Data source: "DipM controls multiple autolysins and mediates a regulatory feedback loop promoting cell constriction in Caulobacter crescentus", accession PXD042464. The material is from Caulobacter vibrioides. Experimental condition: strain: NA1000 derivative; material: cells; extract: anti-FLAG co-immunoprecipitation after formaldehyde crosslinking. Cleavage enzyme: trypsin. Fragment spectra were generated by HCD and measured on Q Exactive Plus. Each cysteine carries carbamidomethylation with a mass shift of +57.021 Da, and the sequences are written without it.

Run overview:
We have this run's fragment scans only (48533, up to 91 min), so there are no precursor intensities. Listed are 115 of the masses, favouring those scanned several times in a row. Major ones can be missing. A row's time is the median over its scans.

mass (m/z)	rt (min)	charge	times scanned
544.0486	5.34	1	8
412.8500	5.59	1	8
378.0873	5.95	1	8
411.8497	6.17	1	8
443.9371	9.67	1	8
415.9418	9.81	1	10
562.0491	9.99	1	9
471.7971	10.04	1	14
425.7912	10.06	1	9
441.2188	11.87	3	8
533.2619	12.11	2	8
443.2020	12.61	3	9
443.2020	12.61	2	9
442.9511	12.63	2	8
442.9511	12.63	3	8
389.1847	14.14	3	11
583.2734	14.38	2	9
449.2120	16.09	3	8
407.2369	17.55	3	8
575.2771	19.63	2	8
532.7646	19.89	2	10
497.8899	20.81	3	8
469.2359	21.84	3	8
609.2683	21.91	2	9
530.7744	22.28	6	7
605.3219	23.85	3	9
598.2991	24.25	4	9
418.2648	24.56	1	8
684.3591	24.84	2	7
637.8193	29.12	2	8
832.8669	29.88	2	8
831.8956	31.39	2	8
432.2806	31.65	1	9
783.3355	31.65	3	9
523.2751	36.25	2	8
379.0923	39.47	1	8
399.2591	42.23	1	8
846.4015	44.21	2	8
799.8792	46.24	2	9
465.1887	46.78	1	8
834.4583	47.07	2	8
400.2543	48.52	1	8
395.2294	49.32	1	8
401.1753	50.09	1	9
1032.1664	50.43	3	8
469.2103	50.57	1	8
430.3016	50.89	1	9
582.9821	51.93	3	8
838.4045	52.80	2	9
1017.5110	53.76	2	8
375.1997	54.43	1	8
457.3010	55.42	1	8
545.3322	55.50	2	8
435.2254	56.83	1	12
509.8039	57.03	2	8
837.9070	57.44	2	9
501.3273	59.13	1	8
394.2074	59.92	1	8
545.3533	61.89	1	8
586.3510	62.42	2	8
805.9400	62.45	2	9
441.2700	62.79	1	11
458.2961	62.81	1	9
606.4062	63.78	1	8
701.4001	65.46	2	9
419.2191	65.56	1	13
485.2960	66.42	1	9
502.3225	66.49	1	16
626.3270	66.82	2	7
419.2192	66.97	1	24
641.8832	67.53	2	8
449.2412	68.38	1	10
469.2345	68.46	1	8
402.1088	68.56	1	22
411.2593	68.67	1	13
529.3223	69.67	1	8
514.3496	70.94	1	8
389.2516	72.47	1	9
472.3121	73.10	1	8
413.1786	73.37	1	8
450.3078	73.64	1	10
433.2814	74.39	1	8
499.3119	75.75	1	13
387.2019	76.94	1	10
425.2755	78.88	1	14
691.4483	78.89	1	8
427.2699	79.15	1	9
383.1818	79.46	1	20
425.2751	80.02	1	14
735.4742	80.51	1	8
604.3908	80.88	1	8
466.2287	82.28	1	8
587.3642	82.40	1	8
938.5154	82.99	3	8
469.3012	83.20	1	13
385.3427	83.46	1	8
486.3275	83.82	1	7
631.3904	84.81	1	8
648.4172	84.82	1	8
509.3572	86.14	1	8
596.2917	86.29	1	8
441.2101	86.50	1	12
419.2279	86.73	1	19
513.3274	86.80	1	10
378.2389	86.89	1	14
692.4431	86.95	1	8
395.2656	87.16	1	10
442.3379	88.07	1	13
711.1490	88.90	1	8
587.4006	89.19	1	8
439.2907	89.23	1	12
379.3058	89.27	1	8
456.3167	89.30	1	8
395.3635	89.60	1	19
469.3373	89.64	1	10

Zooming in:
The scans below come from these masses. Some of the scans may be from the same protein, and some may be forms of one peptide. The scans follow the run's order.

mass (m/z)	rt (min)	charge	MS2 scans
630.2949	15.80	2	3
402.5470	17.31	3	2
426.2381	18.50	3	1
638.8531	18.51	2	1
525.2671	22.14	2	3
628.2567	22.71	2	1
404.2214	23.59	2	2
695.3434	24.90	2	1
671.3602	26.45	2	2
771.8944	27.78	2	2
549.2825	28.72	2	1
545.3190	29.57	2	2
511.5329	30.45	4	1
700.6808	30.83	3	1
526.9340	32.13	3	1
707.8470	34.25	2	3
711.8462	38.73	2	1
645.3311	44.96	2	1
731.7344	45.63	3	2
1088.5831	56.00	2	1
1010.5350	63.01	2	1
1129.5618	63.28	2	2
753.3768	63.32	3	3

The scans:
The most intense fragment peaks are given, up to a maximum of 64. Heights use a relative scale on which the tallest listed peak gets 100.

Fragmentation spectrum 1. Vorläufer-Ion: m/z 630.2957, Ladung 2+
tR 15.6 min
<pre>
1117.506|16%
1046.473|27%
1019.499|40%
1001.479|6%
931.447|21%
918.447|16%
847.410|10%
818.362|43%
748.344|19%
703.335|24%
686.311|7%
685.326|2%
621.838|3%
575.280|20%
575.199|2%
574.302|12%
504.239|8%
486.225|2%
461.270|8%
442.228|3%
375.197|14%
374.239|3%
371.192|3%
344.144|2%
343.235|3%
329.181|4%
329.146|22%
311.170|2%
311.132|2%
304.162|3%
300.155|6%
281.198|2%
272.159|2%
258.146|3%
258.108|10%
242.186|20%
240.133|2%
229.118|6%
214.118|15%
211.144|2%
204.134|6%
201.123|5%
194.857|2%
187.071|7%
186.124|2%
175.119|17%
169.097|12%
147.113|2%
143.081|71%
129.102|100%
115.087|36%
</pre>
Candidate: AAADLDQAEAER
Posterior probability: 0.99
Peak assignments:
<pre>
1117.506|16% = y10
1046.473|27% = y9
1019.499|40% = n/a
1001.479|6% = n/a
931.447|21% = y8
918.447|16% = n/a
847.410|10% = n/a
818.362|43% = y7
748.344|19% = n/a
703.335|24% = y6
686.311|7% = y6-NH3
685.326|2% = n/a
621.838|3% = n/a
575.280|20% = y5
575.199|2% = n/a
574.302|12% = n/a
504.239|8% = y4
486.225|2% = y4-H2O
461.270|8% = n/a
442.228|3% = b5
375.197|14% = y3
374.239|3% = n/a
371.192|3% = internal-AADL
344.144|2% = internal-DLD
343.235|3% = n/a
329.181|4% = n/a
329.146|22% = b4
311.170|2% = n/a
311.132|2% = b4-H2O
304.162|3% = y2
300.155|6% = internal-ADL
281.198|2% = n/a
272.159|2% = n/a
258.146|3% = n/a
258.108|10% = internal-AAD
242.186|20% = n/a
240.133|2% = n/a
229.118|6% = internal-DL
214.118|15% = b3
211.144|2% = n/a
204.134|6% = n/a
201.123|5% = internal-DL-CO
194.857|2% = n/a
187.071|7% = internal-AD
186.124|2% = a3
175.119|17% = y1
169.097|12% = n/a
147.113|2% = n/a
143.081|71% = b2
129.102|100% = n/a
115.087|36% = a2
</pre>
Probably co-isolated: IKTAVGDDSGLGK/2 at m/z 630.84, with y1 147.113, y2 204.134, b2 242.186, b3 343.235, y4 374.239, y5 461.270, y8 748.344, y9 847.410, y10 918.447, y11 1019.499

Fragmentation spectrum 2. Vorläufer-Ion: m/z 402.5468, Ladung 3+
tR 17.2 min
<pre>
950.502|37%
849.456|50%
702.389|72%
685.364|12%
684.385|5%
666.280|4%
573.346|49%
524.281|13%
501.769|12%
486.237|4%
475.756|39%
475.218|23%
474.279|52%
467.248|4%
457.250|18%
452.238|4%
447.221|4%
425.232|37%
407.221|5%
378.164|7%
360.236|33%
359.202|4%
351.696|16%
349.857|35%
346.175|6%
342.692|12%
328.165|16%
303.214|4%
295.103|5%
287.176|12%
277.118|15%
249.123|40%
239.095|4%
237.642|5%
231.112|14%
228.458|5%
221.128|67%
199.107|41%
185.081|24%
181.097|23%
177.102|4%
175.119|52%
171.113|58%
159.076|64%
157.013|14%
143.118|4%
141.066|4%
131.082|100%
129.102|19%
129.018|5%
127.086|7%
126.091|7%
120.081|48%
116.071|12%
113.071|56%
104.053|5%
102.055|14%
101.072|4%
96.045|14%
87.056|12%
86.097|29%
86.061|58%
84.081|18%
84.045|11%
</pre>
Candidate: GTPTFEVNGKR
Posterior probability: 0.99
Peak assignments:
<pre>
950.502|37% = y8
849.456|50% = y7
702.389|72% = y6
685.364|12% = y6-NH3
684.385|5% = y6-H2O
666.280|4% = n/a
573.346|49% = y5
524.281|13% = y9²⁺
501.769|12% = n/a
486.237|4% = b5-H2O
475.756|39% = y8²⁺
475.218|23% = internal-PTFE
474.279|52% = y4
467.248|4% = y8-NH3²⁺
457.250|18% = y4-NH3
452.238|4% = n/a
447.221|4% = internal-TPTF
425.232|37% = y7²⁺
407.221|5% = n/a
378.164|7% = internal-TFE
360.236|33% = y3
359.202|4% = n/a
351.696|16% = y6²⁺
349.857|35% = y9³⁺
346.175|6% = internal-PTF
342.692|12% = y6-H2O²⁺
328.165|16% = internal-PTF-H2O
303.214|4% = y2
295.103|5% = n/a
287.176|12% = y5²⁺
277.118|15% = internal-FE
249.123|40% = internal-TF
239.095|4% = n/a
237.642|5% = y4²⁺
231.112|14% = internal-TF-H2O
228.458|5% = n/a
221.128|67% = internal-TF-CO
199.107|41% = internal-TP
185.081|24% = n/a
181.097|23% = internal-TP-H2O
177.102|4% = n/a
175.119|52% = y1
171.113|58% = internal-TP-CO
159.076|64% = b2
157.013|14% = n/a
143.118|4% = n/a
141.066|4% = b2-H2O
131.082|100% = a2
129.102|19% = n/a
129.018|5% = n/a
127.086|7% = n/a
126.091|7% = n/a
120.081|48% = imm F
116.071|12% = n/a
113.071|56% = n/a
104.053|5% = n/a
102.055|14% = imm E
101.072|4% = n/a
96.045|14% = n/a
87.056|12% = imm N
86.097|29% = n/a
86.061|58% = n/a
84.081|18% = imm K-NH3
84.045|11% = imm E-H2O
</pre>

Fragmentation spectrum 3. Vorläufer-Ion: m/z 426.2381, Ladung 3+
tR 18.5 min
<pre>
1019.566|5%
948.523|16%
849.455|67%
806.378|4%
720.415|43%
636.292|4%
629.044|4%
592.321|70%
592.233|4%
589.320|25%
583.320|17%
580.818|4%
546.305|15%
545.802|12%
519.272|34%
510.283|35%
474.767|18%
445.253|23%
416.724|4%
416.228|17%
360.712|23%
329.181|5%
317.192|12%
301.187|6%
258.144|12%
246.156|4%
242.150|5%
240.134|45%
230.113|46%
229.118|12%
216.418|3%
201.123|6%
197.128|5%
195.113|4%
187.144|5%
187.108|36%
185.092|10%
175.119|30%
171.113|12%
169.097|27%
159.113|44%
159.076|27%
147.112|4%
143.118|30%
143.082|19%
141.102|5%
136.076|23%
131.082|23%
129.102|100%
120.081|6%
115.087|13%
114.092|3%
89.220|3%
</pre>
Candidate: VSAAVEKFQAAR
Posterior probability: 0.99
Peak assignments:
<pre>
1019.566|5% = y9
948.523|16% = y8
849.455|67% = y7
806.378|4% = n/a
720.415|43% = y6
636.292|4% = n/a
629.044|4% = n/a
592.321|70% = y5
592.233|4% = n/a
589.320|25% = y11²⁺
583.320|17% = n/a
580.818|4% = n/a
546.305|15% = y10²⁺ iso1
545.802|12% = y10²⁺
519.272|34% = n/a
510.283|35% = y9²⁺
474.767|18% = y8²⁺
445.253|23% = y4
416.724|4% = b8²⁺
416.228|17% = y7-H2O²⁺
360.712|23% = y6²⁺
329.181|5% = b4
317.192|12% = y3
301.187|6% = a4
258.144|12% = b3
246.156|4% = y2
242.150|5% = internal-AAV
240.134|45% = b3-H2O
230.113|46% = internal-SAA
229.118|12% = internal-VE
216.418|3% = n/a
201.123|6% = internal-VE-CO
197.128|5% = n/a
195.113|4% = n/a
187.144|5% = n/a
187.108|36% = b2
185.092|10% = n/a
175.119|30% = y1
171.113|12% = internal-AV
169.097|27% = b2-H2O
159.113|44% = a2
159.076|27% = internal-SA
147.112|4% = n/a
143.118|30% = internal-AV-CO
143.082|19% = internal-AA
141.102|5% = n/a
136.076|23% = n/a
131.082|23% = internal-SA-CO
129.102|100% = n/a
120.081|6% = imm F
115.087|13% = internal-AA-CO
114.092|3% = n/a
89.220|3% = n/a
</pre>

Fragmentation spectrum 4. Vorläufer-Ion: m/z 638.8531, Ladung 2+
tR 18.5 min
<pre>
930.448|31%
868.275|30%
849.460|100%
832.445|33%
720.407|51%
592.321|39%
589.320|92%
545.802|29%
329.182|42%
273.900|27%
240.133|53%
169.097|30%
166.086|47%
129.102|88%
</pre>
The same neutral mass as scan 3, at another charge and at about the same time. Shared peaks include scan 3's b4, y5, y6, y7, y10²⁺ and y11²⁺.
Candidate: VSAAVEKFQAAR
Posterior probability: 0.99
Peak assignments:
<pre>
930.448|31% = n/a
868.275|30% = n/a
849.460|100% = y7
832.445|33% = b8
720.407|51% = y6
592.321|39% = y5
589.320|92% = y11²⁺
545.802|29% = y10²⁺
329.182|42% = b4
273.900|27% = n/a
240.133|53% = b3-H2O
169.097|30% = b2-H2O
166.086|47% = n/a
129.102|88% = n/a
</pre>

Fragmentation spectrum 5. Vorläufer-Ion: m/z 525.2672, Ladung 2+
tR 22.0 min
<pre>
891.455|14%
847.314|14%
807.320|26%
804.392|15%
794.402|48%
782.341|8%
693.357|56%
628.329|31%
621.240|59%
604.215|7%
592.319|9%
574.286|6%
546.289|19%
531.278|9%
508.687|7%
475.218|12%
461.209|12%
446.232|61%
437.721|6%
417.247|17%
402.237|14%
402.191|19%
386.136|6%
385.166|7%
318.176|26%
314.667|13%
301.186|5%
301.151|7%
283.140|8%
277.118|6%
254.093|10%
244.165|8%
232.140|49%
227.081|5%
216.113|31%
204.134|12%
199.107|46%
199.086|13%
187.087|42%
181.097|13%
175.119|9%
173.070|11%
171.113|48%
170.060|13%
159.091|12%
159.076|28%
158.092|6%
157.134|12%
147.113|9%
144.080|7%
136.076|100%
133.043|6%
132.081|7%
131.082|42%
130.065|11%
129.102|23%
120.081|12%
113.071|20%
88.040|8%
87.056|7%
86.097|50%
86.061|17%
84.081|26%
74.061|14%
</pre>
Against scan 2, the neutral mass is about 156.10 Da lighter. Shared peaks include scan 2's b2. Moved by the same mass: scan 2's y2 to 147.113 (y1 here), y3 to 204.134 (y2 here), y4 to 318.176 (y3 here), y5 to 417.247 (y4 here), y6 to 546.289 (y5 here).
Candidate: GTPTFEVNGK
Posterior probability: 0.99
Peak assignments:
<pre>
891.455|14% = y8
847.314|14% = n/a
807.320|26% = n/a
804.392|15% = n/a
794.402|48% = y7
782.341|8% = n/a
693.357|56% = y6
628.329|31% = n/a
621.240|59% = n/a
604.215|7% = n/a
592.319|9% = n/a
574.286|6% = internal-PTFEV
546.289|19% = y5
531.278|9% = n/a
508.687|7% = n/a
475.218|12% = internal-PTFE
461.209|12% = n/a
446.232|61% = y8²⁺
437.721|6% = y8-NH3²⁺
417.247|17% = y4
402.237|14% = n/a
402.191|19% = n/a
386.136|6% = n/a
385.166|7% = n/a
318.176|26% = y3
314.667|13% = n/a
301.186|5% = n/a
301.151|7% = y3-NH3
283.140|8% = n/a
277.118|6% = n/a
254.093|10% = n/a
244.165|8% = n/a
232.140|49% = n/a
227.081|5% = n/a
216.113|31% = n/a
204.134|12% = y2
199.107|46% = n/a
199.086|13% = n/a
187.087|42% = n/a
181.097|13% = n/a
175.119|9% = n/a
173.070|11% = n/a
171.113|48% = n/a
170.060|13% = n/a
159.091|12% = n/a
159.076|28% = b2
158.092|6% = n/a
157.134|12% = n/a
147.113|9% = y1
144.080|7% = n/a
136.076|100% = n/a
133.043|6% = n/a
132.081|7% = n/a
131.082|42% = a2
130.065|11% = n/a
129.102|23% = y1-H2O
120.081|12% = imm F
113.071|20% = n/a
88.040|8% = n/a
87.056|7% = imm N
86.097|50% = n/a
86.061|17% = n/a
84.081|26% = imm K-NH3
74.061|14% = imm T
</pre>

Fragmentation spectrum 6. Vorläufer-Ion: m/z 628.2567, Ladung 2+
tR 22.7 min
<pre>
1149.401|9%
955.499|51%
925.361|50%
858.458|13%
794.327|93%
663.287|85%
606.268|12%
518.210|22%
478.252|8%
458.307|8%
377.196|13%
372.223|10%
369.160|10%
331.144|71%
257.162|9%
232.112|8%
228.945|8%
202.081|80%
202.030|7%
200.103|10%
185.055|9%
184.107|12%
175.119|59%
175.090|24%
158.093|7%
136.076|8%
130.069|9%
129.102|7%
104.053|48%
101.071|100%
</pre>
Candidate: MAQMMGGGDMAR
Posterior probability: 0.99
Peak assignments:
<pre>
1149.401|9% = n/a
955.499|51% = n/a
925.361|50% = y9
858.458|13% = n/a
794.327|93% = y8
663.287|85% = y7
606.268|12% = y6
518.210|22% = y10-H2O²⁺
478.252|8% = n/a
458.307|8% = n/a
377.196|13% = y3
372.223|10% = n/a
369.160|10% = n/a
331.144|71% = b3
257.162|9% = n/a
232.112|8% = n/a
228.945|8% = n/a
202.081|80% = n/a
202.030|7% = n/a
200.103|10% = internal-AQ
185.055|9% = n/a
184.107|12% = n/a
175.119|59% = y1
175.090|24% = a2
158.093|7% = y1-NH3
136.076|8% = n/a
130.069|9% = n/a
129.102|7% = n/a
104.053|48% = imm M
101.071|100% = imm Q
</pre>

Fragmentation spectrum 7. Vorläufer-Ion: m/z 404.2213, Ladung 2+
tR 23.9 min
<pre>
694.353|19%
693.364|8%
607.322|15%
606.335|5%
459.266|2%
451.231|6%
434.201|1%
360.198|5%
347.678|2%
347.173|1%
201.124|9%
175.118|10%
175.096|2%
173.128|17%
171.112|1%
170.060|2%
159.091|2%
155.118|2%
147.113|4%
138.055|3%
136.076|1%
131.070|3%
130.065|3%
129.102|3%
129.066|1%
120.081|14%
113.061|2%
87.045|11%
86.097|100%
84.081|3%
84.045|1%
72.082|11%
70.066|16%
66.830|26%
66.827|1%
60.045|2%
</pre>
Candidate: LSGVFER
Posterior probability: 0.90
Peak assignments:
<pre>
694.353|19% = y6
693.364|8% = n/a
607.322|15% = y5
606.335|5% = n/a
459.266|2% = n/a
451.231|6% = y3
434.201|1% = y3-NH3
360.198|5% = n/a
347.678|2% = y6²⁺
347.173|1% = n/a
201.124|9% = b2
175.118|10% = y1
175.096|2% = n/a
173.128|17% = a2
171.112|1% = n/a
170.060|2% = n/a
159.091|2% = n/a
155.118|2% = n/a
147.113|4% = n/a
138.055|3% = n/a
136.076|1% = n/a
131.070|3% = n/a
130.065|3% = n/a
129.102|3% = n/a
129.066|1% = n/a
120.081|14% = imm F
113.061|2% = n/a
87.045|11% = n/a
86.097|100% = imm L/I
84.081|3% = n/a
84.045|1% = imm E-H2O
72.082|11% = imm V
70.066|16% = n/a
66.830|26% = n/a
66.827|1% = n/a
60.045|2% = imm S
</pre>

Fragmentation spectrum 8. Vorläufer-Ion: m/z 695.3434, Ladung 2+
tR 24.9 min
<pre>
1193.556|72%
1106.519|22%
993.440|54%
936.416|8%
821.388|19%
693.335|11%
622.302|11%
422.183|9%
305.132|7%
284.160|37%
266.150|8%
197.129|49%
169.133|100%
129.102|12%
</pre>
Candidate: PVSLGDQASISCR
Posterior probability: 0.99
Peak assignments:
<pre>
1193.556|72% = y11
1106.519|22% = y10
993.440|54% = y9
936.416|8% = y8
821.388|19% = y7
693.335|11% = y6
622.302|11% = y5
422.183|9% = y3
305.132|7% = n/a
284.160|37% = b3
266.150|8% = b3-H2O
197.129|49% = b2
169.133|100% = a2
129.102|12% = n/a
</pre>

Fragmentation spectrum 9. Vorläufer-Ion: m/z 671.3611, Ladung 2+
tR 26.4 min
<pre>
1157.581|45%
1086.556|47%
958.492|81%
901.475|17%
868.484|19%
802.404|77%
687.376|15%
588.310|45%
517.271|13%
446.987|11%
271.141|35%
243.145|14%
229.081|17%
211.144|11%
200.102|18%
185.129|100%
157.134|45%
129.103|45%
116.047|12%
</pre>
Candidate: IAAGAGVDVAEVNR
Posterior probability: 0.99
Peak assignments:
<pre>
1157.581|45% = y12
1086.556|47% = y11
958.492|81% = y9
901.475|17% = y8
868.484|19% = n/a
802.404|77% = y7
687.376|15% = y6
588.310|45% = y5
517.271|13% = y4
446.987|11% = n/a
271.141|35% = internal-AAGA
243.145|14% = n/a
229.081|17% = n/a
211.144|11% = n/a
200.102|18% = internal-AAG
185.129|100% = b2
157.134|45% = a2
129.103|45% = n/a
116.047|12% = n/a
</pre>

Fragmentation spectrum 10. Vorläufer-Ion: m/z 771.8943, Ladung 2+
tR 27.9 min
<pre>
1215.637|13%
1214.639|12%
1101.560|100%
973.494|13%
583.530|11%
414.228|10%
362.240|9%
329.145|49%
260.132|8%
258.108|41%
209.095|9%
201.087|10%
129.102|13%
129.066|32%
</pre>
Candidate: GAEALGAETFAYSKK
Posterior probability: 0.90
Peak assignments:
<pre>
1215.637|13% = y11 iso1
1214.639|12% = y11
1101.560|100% = y10
973.494|13% = y8
583.530|11% = n/a
414.228|10% = n/a
362.240|9% = y3
329.145|49% = b4
260.132|8% = n/a
258.108|41% = b3
209.095|9% = n/a
201.087|10% = internal-AE
129.102|13% = y1-H2O
129.066|32% = b2
</pre>

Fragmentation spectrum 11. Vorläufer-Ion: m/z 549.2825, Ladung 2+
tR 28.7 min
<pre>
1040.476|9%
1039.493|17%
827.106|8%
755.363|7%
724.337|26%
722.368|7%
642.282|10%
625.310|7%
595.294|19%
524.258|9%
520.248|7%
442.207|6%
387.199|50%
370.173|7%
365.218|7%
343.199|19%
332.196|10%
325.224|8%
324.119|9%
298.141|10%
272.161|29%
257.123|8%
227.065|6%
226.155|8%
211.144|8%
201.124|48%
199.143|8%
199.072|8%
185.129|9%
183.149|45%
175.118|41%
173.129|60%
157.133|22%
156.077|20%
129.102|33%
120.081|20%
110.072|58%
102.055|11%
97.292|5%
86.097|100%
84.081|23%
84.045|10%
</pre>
Candidate: SLAALAEANTH
Posterior probability: 0.99
Peak assignments:
<pre>
1040.476|9% = n/a
1039.493|17% = n/a
827.106|8% = n/a
755.363|7% = y7
724.337|26% = n/a
722.368|7% = n/a
642.282|10% = y6
625.310|7% = n/a
595.294|19% = n/a
524.258|9% = n/a
520.248|7% = n/a
442.207|6% = y4
387.199|50% = n/a
370.173|7% = n/a
365.218|7% = n/a
343.199|19% = b4
332.196|10% = n/a
325.224|8% = n/a
324.119|9% = n/a
298.141|10% = n/a
272.161|29% = b3
257.123|8% = y2
227.065|6% = n/a
226.155|8% = n/a
211.144|8% = n/a
201.124|48% = b2
199.143|8% = n/a
199.072|8% = n/a
185.129|9% = internal-LA
183.149|45% = n/a
175.118|41% = n/a
173.129|60% = a2
157.133|22% = internal-LA-CO
156.077|20% = y1
129.102|33% = n/a
120.081|20% = n/a
110.072|58% = imm H
102.055|11% = imm E
97.292|5% = n/a
86.097|100% = imm L/I
84.081|23% = n/a
84.045|10% = imm E-H2O
</pre>

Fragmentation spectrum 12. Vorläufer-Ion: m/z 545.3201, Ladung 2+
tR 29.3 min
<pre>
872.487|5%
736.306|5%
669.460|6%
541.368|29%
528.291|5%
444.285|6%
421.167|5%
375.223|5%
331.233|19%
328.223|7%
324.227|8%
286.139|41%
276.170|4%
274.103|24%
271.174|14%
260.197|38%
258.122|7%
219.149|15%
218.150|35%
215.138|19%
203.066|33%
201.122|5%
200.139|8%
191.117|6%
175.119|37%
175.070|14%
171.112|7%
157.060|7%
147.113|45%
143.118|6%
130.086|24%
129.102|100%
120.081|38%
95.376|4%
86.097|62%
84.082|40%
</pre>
Candidate: SDAFKPLLAK
Posterior probability: 0.99
Peak assignments:
<pre>
872.487|5% = b8
736.306|5% = n/a
669.460|6% = y6
541.368|29% = y5
528.291|5% = n/a
444.285|6% = y8²⁺
421.167|5% = b4
375.223|5% = n/a
331.233|19% = y3
328.223|7% = n/a
324.227|8% = internal-PLL
286.139|41% = n/a
276.170|4% = internal-FK
274.103|24% = b3
271.174|14% = n/a
260.197|38% = n/a
258.122|7% = n/a
219.149|15% = n/a
218.150|35% = y2
215.138|19% = n/a
203.066|33% = b2
201.122|5% = y2-NH3
200.139|8% = y2-H2O
191.117|6% = n/a
175.119|37% = n/a
175.070|14% = a2
171.112|7% = n/a
157.060|7% = n/a
147.113|45% = y1
143.118|6% = n/a
130.086|24% = y1-NH3
129.102|100% = y1-H2O
120.081|38% = imm F
95.376|4% = n/a
86.097|62% = imm L/I
84.082|40% = imm K-NH3
</pre>

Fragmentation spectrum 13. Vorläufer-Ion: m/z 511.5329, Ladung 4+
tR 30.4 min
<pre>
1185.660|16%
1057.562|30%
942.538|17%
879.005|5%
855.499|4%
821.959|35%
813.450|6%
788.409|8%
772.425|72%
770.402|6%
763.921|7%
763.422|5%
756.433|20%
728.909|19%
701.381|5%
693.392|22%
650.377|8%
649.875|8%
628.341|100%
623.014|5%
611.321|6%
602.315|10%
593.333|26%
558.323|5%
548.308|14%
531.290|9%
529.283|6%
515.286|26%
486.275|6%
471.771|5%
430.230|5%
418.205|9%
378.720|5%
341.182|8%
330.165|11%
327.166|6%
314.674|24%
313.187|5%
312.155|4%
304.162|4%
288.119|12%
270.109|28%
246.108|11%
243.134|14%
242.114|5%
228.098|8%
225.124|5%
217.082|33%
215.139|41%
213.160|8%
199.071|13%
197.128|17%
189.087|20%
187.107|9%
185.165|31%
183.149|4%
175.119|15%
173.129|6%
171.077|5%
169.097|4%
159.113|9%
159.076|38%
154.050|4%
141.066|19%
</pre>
Candidate: ASEIVSASIKDSVKPLNER
Posterior probability: 0.99
Peak assignments:
<pre>
1185.660|16% = y10
1057.562|30% = y9
942.538|17% = y8
879.005|5% = n/a
855.499|4% = y7
821.959|35% = y15²⁺
813.450|6% = n/a
788.409|8% = n/a
772.425|72% = y14²⁺
770.402|6% = n/a
763.921|7% = y14-H2O²⁺ iso1
763.422|5% = y14-H2O²⁺
756.433|20% = y6
728.909|19% = y13²⁺
701.381|5% = n/a
693.392|22% = y12²⁺
650.377|8% = y11²⁺ iso1
649.875|8% = y11²⁺
628.341|100% = y5
623.014|5% = n/a
611.321|6% = n/a
602.315|10% = n/a
593.333|26% = y10²⁺
558.323|5% = n/a
548.308|14% = y15³⁺
531.290|9% = y4
529.283|6% = y9²⁺
515.286|26% = y14³⁺
486.275|6% = y13³⁺
471.771|5% = y8²⁺
430.230|5% = internal-KDSV
418.205|9% = y3
378.720|5% = y6²⁺
341.182|8% = n/a
330.165|11% = internal-SEI
327.166|6% = n/a
314.674|24% = y5²⁺
313.187|5% = n/a
312.155|4% = internal-SEI-H2O
304.162|4% = y2
288.119|12% = b3
270.109|28% = b3-H2O
246.108|11% = internal-SAS
243.134|14% = internal-EI
242.114|5% = n/a
228.098|8% = internal-SAS-H2O
225.124|5% = internal-EI-H2O
217.082|33% = internal-SE
215.139|41% = internal-EI-CO
213.160|8% = internal-IV
199.071|13% = internal-SE-H2O
197.128|17% = n/a
189.087|20% = internal-SE-CO
187.107|9% = internal-VS
185.165|31% = internal-IV-CO
183.149|4% = n/a
175.119|15% = y1
173.129|6% = n/a
171.077|5% = n/a
169.097|4% = internal-VS-H2O
159.113|9% = internal-VS-CO
159.076|38% = b2
154.050|4% = n/a
141.066|19% = b2-H2O
</pre>

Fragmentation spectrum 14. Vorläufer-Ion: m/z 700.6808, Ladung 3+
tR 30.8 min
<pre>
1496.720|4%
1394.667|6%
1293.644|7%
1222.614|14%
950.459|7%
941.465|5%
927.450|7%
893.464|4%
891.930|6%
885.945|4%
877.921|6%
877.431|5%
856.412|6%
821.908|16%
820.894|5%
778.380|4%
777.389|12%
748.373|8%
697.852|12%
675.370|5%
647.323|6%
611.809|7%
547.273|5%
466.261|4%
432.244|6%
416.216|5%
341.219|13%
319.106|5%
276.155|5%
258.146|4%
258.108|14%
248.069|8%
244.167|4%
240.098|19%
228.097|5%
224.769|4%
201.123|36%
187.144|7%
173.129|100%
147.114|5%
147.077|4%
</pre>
Candidate: TVEQFTTASNQAFKDGVEK
Posterior probability: 0.99
Peak assignments:
<pre>
1496.720|4% = n/a
1394.667|6% = y13
1293.644|7% = y12
1222.614|14% = y11
950.459|7% = y17²⁺
941.465|5% = y17-H2O²⁺
927.450|7% = n/a
893.464|4% = y8
891.930|6% = n/a
885.945|4% = y16²⁺
877.921|6% = n/a
877.431|5% = y16-NH3²⁺
856.412|6% = n/a
821.908|16% = y15²⁺
820.894|5% = n/a
778.380|4% = n/a
777.389|12% = b14²⁺
748.373|8% = y14²⁺
697.852|12% = y13²⁺
675.370|5% = y6
647.323|6% = y12²⁺
611.809|7% = y11²⁺
547.273|5% = y5
466.261|4% = n/a
432.244|6% = y4
416.216|5% = n/a
341.219|13% = n/a
319.106|5% = n/a
276.155|5% = y2
258.146|4% = y2-H2O
258.108|14% = internal-EQ
248.069|8% = n/a
244.167|4% = n/a
240.098|19% = internal-EQ-H2O
228.097|5% = n/a
224.769|4% = n/a
201.123|36% = b2
187.144|7% = n/a
173.129|100% = a2
147.114|5% = y1
147.077|4% = n/a
</pre>

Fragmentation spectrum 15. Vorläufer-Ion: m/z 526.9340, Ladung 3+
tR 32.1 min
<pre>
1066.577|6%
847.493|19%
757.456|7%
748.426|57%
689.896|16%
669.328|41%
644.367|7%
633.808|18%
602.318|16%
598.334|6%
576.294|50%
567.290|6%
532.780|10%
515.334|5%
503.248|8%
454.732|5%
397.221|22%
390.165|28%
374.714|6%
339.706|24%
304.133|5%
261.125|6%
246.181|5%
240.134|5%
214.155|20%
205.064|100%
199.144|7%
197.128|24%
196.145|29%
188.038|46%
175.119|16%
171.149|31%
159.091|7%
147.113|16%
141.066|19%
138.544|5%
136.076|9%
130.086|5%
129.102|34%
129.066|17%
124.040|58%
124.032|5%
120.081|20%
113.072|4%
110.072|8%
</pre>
Candidate: QIADSGVDDSIFRR
Posterior probability: 0.99
Peak assignments:
<pre>
1066.577|6% = n/a
847.493|19% = n/a
757.456|7% = n/a
748.426|57% = n/a
689.896|16% = n/a
669.328|41% = y12²⁺
644.367|7% = n/a
633.808|18% = y11²⁺
602.318|16% = n/a
598.334|6% = n/a
576.294|50% = y10²⁺
567.290|6% = y10-H2O²⁺
532.780|10% = y9²⁺
515.334|5% = n/a
503.248|8% = n/a
454.732|5% = y7²⁺
397.221|22% = y6²⁺
390.165|28% = n/a
374.714|6% = n/a
339.706|24% = y5²⁺
304.133|5% = n/a
261.125|6% = n/a
246.181|5% = n/a
240.134|5% = n/a
214.155|20% = a2
205.064|100% = n/a
199.144|7% = n/a
197.128|24% = n/a
196.145|29% = n/a
188.038|46% = n/a
175.119|16% = y1
171.149|31% = n/a
159.091|7% = n/a
147.113|16% = n/a
141.066|19% = n/a
138.544|5% = n/a
136.076|9% = n/a
130.086|5% = n/a
129.102|34% = n/a
129.066|17% = n/a
124.040|58% = n/a
124.032|5% = n/a
120.081|20% = imm F
113.072|4% = n/a
110.072|8% = n/a
</pre>

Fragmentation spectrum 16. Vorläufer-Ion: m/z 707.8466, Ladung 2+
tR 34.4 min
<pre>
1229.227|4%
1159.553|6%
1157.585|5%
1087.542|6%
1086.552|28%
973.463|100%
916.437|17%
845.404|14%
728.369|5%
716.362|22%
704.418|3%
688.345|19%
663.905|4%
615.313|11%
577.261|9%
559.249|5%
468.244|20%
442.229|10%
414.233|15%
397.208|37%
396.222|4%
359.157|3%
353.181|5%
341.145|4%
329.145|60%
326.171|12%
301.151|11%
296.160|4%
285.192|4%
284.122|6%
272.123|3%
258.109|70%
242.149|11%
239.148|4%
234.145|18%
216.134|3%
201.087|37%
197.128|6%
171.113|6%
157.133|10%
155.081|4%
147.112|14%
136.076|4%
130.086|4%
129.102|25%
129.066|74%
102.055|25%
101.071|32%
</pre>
Relative to scan 10, the neutral mass is about 128.10 Da lighter. Shared peaks include scan 10's b2, b3 and b4. Shifted by that mass: that scan's y3 to 234.145 (y2 here), y8 to 845.404 (y7 here), y10 to 973.463 (y9 here), y11 to 1086.552 (y10 here).
Candidate: GAEALGAETFAYSK
Posterior probability: 0.99
Peak assignments:
<pre>
1229.227|4% = n/a
1159.553|6% = n/a
1157.585|5% = y11
1087.542|6% = n/a
1086.552|28% = y10
973.463|100% = y9
916.437|17% = y8
845.404|14% = y7
728.369|5% = n/a
716.362|22% = y6
704.418|3% = n/a
688.345|19% = n/a
663.905|4% = n/a
615.313|11% = y5
577.261|9% = n/a
559.249|5% = n/a
468.244|20% = y4
442.229|10% = b5
414.233|15% = a5
397.208|37% = y3
396.222|4% = n/a
359.157|3% = internal-GAET
353.181|5% = n/a
341.145|4% = n/a
329.145|60% = b4
326.171|12% = n/a
301.151|11% = a4
296.160|4% = n/a
285.192|4% = n/a
284.122|6% = n/a
272.123|3% = internal-AEA
258.109|70% = b3
242.149|11% = internal-ALG
239.148|4% = n/a
234.145|18% = y2
216.134|3% = y2-H2O
201.087|37% = internal-AE
197.128|6% = n/a
171.113|6% = internal-LG
157.133|10% = n/a
155.081|4% = n/a
147.112|14% = y1
136.076|4% = imm Y
130.086|4% = y1-NH3
129.102|25% = y1-H2O
129.066|74% = b2
102.055|25% = imm E
101.071|32% = a2
</pre>

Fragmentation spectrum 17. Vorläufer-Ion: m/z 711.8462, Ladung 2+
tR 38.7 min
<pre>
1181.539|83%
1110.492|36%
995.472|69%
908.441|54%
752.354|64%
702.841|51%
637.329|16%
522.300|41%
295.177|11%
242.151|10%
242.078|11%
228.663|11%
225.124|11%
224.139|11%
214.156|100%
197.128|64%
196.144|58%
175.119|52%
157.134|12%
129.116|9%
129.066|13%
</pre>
Candidate: QIADSGVDDSIFR
Posterior probability: 0.99
Peak assignments:
<pre>
1181.539|83% = y11
1110.492|36% = y10
995.472|69% = y9
908.441|54% = y8
752.354|64% = y6
702.841|51% = prec-H2O²⁺
637.329|16% = y5
522.300|41% = y4
295.177|11% = b3-H2O
242.151|10% = b2
242.078|11% = n/a
228.663|11% = n/a
225.124|11% = b2-NH3
224.139|11% = b2-H2O
214.156|100% = a2
197.128|64% = n/a
196.144|58% = n/a
175.119|52% = y1
157.134|12% = n/a
129.116|9% = n/a
129.066|13% = n/a
</pre>

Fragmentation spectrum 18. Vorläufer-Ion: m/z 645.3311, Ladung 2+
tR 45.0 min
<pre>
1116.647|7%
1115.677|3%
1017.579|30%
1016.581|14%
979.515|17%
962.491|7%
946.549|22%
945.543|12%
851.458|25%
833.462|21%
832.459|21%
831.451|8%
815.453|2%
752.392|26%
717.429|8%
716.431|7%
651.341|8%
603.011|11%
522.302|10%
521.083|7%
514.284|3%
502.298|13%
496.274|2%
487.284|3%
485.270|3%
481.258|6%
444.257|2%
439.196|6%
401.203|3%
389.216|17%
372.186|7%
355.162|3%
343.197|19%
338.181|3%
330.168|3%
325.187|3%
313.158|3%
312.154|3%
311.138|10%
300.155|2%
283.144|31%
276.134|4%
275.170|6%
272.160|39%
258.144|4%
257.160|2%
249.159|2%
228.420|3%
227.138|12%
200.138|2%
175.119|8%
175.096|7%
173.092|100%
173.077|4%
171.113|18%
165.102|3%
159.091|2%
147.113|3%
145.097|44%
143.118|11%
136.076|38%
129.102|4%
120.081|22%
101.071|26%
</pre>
Candidate: YFQVTEALYR
Posterior probability: 0.99
Peak assignments:
<pre>
1116.647|7% = n/a
1115.677|3% = n/a
1017.579|30% = n/a
1016.581|14% = n/a
979.515|17% = y8
962.491|7% = y8-NH3
946.549|22% = n/a
945.543|12% = n/a
851.458|25% = y7
833.462|21% = n/a
832.459|21% = n/a
831.451|8% = n/a
815.453|2% = n/a
752.392|26% = y6
717.429|8% = n/a
716.431|7% = n/a
651.341|8% = y5
603.011|11% = n/a
522.302|10% = y4
521.083|7% = n/a
514.284|3% = n/a
502.298|13% = n/a
496.274|2% = n/a
487.284|3% = n/a
485.270|3% = n/a
481.258|6% = y8-H2O²⁺
444.257|2% = n/a
439.196|6% = b3
401.203|3% = internal-VTEA
389.216|17% = n/a
372.186|7% = n/a
355.162|3% = n/a
343.197|19% = n/a
338.181|3% = y2
330.168|3% = n/a
325.187|3% = n/a
313.158|3% = n/a
312.154|3% = n/a
311.138|10% = b2
300.155|2% = n/a
283.144|31% = a2
276.134|4% = n/a
275.170|6% = n/a
272.160|39% = n/a
258.144|4% = n/a
257.160|2% = n/a
249.159|2% = n/a
228.420|3% = n/a
227.138|12% = n/a
200.138|2% = n/a
175.119|8% = y1
175.096|7% = n/a
173.092|100% = n/a
173.077|4% = n/a
171.113|18% = n/a
165.102|3% = n/a
159.091|2% = n/a
147.113|3% = n/a
145.097|44% = n/a
143.118|11% = n/a
136.076|38% = imm Y
129.102|4% = n/a
120.081|22% = imm F
101.071|26% = imm Q
</pre>

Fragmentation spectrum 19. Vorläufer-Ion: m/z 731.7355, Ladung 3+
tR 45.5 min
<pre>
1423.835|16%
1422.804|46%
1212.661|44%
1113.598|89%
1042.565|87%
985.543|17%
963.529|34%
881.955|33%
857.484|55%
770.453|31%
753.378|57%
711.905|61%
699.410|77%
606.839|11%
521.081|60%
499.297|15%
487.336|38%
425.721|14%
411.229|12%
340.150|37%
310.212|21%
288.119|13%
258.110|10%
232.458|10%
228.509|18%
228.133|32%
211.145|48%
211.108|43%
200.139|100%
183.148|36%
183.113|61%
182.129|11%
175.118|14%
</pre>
Candidate: QVEVDSLPIVAGQSAPDIAKR
Posterior probability: 0.99
Peak assignments:
<pre>
1423.835|16% = n/a
1422.804|46% = y14
1212.661|44% = y12
1113.598|89% = y11
1042.565|87% = y10
985.543|17% = y9
963.529|34% = n/a
881.955|33% = n/a
857.484|55% = y8
770.453|31% = y7
753.378|57% = b7-H2O
711.905|61% = y14²⁺
699.410|77% = y6
606.839|11% = y12²⁺
521.081|60% = n/a
499.297|15% = n/a
487.336|38% = y4
425.721|14% = n/a
411.229|12% = n/a
340.150|37% = b3-NH3
310.212|21% = internal-PIV
288.119|13% = n/a
258.110|10% = n/a
232.458|10% = n/a
228.509|18% = n/a
228.133|32% = b2
211.145|48% = internal-LP
211.108|43% = b2-NH3
200.139|100% = a2
183.148|36% = internal-LP-CO
183.113|61% = n/a
182.129|11% = n/a
175.118|14% = y1
</pre>

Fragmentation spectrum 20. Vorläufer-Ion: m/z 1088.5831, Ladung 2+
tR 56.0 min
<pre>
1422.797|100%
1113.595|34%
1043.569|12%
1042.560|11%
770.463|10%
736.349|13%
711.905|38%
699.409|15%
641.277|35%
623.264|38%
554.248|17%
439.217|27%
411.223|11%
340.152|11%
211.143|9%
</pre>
Against scan 19, the neutral mass is about 17.03 Da lighter. Shared peaks include scan 19's y6, y7, y10, y11, y14 and y14²⁺.
Candidate: [-17.0265]-QVEVDSLPIVAGQSAPDIAKR
Posterior probability: 0.90
Peak assignments:
<pre>
1422.797|100% = y14
1113.595|34% = y11
1043.569|12% = y10 iso1
1042.560|11% = y10
770.463|10% = y7
736.349|13% = b7-H2O
711.905|38% = y14²⁺
699.409|15% = y6
641.277|35% = b6
623.264|38% = b6-H2O
554.248|17% = b5
439.217|27% = b4
411.223|11% = a4
340.152|11% = b3
211.143|9% = internal-LP
</pre>

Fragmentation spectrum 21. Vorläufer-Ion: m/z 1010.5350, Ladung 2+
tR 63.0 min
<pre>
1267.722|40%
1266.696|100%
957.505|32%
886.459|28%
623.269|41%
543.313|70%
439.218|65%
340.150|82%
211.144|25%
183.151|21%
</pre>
Against scan 20, this peptide measures about 156.10 Da lighter. Shared peaks include scan 20's b3 and b4. Moved by the same mass: scan 20's y6 to 543.313 (y5 here), y10 to 886.459 (y9 here), y11 to 957.505 (y10 here), y14 to 1266.696 (y13 here).
Candidate: [-17.0265]-QVEVDSLPIVAGQSAPDIAK
Posterior probability: 0.90
Peak assignments:
<pre>
1267.722|40% = n/a
1266.696|100% = y13
957.505|32% = y10
886.459|28% = y9
623.269|41% = b6-H2O
543.313|70% = y5
439.218|65% = b4
340.150|82% = b3
211.144|25% = internal-LP
183.151|21% = internal-LP-CO
</pre>

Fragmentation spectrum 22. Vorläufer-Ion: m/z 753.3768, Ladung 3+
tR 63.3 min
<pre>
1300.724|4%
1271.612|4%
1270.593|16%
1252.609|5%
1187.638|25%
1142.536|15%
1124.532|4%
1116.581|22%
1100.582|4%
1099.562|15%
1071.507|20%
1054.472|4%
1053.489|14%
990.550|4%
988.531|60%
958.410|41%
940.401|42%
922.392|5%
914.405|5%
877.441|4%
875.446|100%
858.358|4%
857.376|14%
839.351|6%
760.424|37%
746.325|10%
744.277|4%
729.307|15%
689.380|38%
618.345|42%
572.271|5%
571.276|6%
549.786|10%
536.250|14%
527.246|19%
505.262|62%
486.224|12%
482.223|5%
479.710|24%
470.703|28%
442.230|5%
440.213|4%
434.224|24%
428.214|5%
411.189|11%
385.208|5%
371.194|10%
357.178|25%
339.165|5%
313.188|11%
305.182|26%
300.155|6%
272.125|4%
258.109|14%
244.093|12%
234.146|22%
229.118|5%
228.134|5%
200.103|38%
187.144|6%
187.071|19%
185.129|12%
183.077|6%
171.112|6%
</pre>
Candidate: LGGEEGGEQTLAQLDAAIAEASK
Posterior probability: 0.99
Peak assignments:
<pre>
1300.724|4% = y13
1271.612|4% = n/a
1270.593|16% = b13
1252.609|5% = n/a
1187.638|25% = y12
1142.536|15% = b12
1124.532|4% = b12-H2O
1116.581|22% = y11
1100.582|4% = n/a
1099.562|15% = y11-NH3
1071.507|20% = b11
1054.472|4% = b11-NH3
1053.489|14% = b11-H2O
990.550|4% = n/a
988.531|60% = y10
958.410|41% = b10
940.401|42% = b10-H2O
922.392|5% = n/a
914.405|5% = n/a
877.441|4% = n/a
875.446|100% = y9
858.358|4% = n/a
857.376|14% = b9
839.351|6% = b9-H2O
760.424|37% = y8
746.325|10% = n/a
744.277|4% = n/a
729.307|15% = b8
689.380|38% = y7
618.345|42% = y6
572.271|5% = n/a
571.276|6% = n/a
549.786|10% = y11-H2O²⁺
536.250|14% = n/a
527.246|19% = n/a
505.262|62% = y5
486.224|12% = b5
482.223|5% = n/a
479.710|24% = n/a
470.703|28% = n/a
442.230|5% = n/a
440.213|4% = n/a
434.224|24% = y4
428.214|5% = internal-AQLD
411.189|11% = n/a
385.208|5% = internal-AIAE
371.194|10% = internal-LDAA
357.178|25% = b4
339.165|5% = b4-H2O
313.188|11% = internal-LAQ
305.182|26% = y3
300.155|6% = internal-LDA
272.125|4% = internal-AEA
258.109|14% = internal-EQ
244.093|12% = internal-GGE
234.146|22% = y2
229.118|5% = internal-LD
228.134|5% = b3
200.103|38% = internal-AQ
187.144|6% = n/a
187.071|19% = internal-GE
185.129|12% = internal-LA
183.077|6% = n/a
171.112|6% = b2
</pre>

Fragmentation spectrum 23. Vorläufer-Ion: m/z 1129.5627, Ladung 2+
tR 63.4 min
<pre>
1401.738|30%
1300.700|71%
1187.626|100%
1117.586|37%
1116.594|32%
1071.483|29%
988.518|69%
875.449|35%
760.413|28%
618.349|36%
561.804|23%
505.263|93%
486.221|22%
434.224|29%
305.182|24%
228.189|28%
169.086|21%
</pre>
The same neutral mass as scan 22, in a different charge state and at about the same time. Shared peaks include that scan's y5, y6, y8, y9, y10, y11, y12 and y13.
Candidate: LGGEEGGEQTLAQLDAAIAEASK
Posterior probability: 0.99
Peak assignments:
<pre>
1401.738|30% = y14
1300.700|71% = y13
1187.626|100% = y12
1117.586|37% = n/a
1116.594|32% = y11
1071.483|29% = b11
988.518|69% = y10
875.449|35% = y9
760.413|28% = y8
618.349|36% = y6
561.804|23% = n/a
505.263|93% = y5
486.221|22% = b5
434.224|29% = y4
305.182|24% = y3
228.189|28% = n/a
169.086|21% = n/a
</pre>

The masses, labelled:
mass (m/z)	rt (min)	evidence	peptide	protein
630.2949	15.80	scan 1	AAADLDQAEAER	srp
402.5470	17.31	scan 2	GTPTFEVNGKR	Thiol:disulfide interchange protein dsbA (A0A0H3C562)
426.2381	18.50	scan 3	VSAAVEKFQAAR	PHB granule-associated protein, phasin2 (A0A0H3CBK2)
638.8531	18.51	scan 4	VSAAVEKFQAAR	PHB granule-associated protein, phasin2 (A0A0H3CBK2)
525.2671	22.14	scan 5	GTPTFEVNGK	Thiol:disulfide interchange protein dsbA (A0A0H3C562)
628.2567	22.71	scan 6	MAQMMGGGDMAR	srp
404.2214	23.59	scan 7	LSGVFER	srp
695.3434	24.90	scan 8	PVSLGDQASISCR	-
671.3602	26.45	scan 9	IAAGAGVDVAEVNR	srp
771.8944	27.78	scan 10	GAEALGAETFAYSKK	PHB granule-associated protein, phasin2 (A0A0H3CBK2)
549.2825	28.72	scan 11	SLAALAEANTH	PHB granule-associated protein, phasin2 (A0A0H3CBK2)
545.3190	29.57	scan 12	SDAFKPLLAK	trpD
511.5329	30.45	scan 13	ASEIVSASIKDSVKPLNER	PHB granule-associated protein, phasin2 (A0A0H3CBK2)
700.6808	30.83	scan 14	TVEQFTTASNQAFKDGVEK	PHB granule-associated protein, phasin2 (A0A0H3CBK2)
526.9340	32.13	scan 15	QIADSGVDDSIFRR	srp
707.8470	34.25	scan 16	GAEALGAETFAYSK	PHB granule-associated protein, phasin2 (A0A0H3CBK2)
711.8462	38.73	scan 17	QIADSGVDDSIFR	srp
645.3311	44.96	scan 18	YFQVTEALYR	Thiol:disulfide interchange protein dsbA (A0A0H3C562)
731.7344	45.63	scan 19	QVEVDSLPIVAGQSAPDIAKR	srp
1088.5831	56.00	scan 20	[-17.0265]-QVEVDSLPIVAGQSAPDIAKR	srp
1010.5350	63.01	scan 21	[-17.0265]-QVEVDSLPIVAGQSAPDIAK	srp
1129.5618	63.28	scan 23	LGGEEGGEQTLAQLDAAIAEASK	Thiol:disulfide interchange protein dsbA (A0A0H3C562)
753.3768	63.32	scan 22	LGGEEGGEQTLAQLDAAIAEASK	Thiol:disulfide interchange protein dsbA (A0A0H3C562)

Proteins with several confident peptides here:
- Scans 1, 6, 7, 9, 15, 17, 19, 20 and 21: 8 peptides of Signal recognition particle protein (srp, A0A0H3CCF4). These scans cover residues 9-15, 155-175, 308-319, 363-376, 403-416 and 442-453 of its 508 residues.
- Scans 2, 5, 18, 22 and 23: 4 peptides of Thiol:disulfide interchange protein dsbA (CCNA_00379, A0A0H3C562). These scans cover residues 106-115 and 171-204 of its 204 residues.
- Scans 3, 4, 10, 11, 13, 14 and 16: 6 peptides of PHB granule-associated protein, phasin2 (CCNA_02242, A0A0H3CBK2). These scans cover residues 10-39, 57-71 and 114-144 of its 144 residues.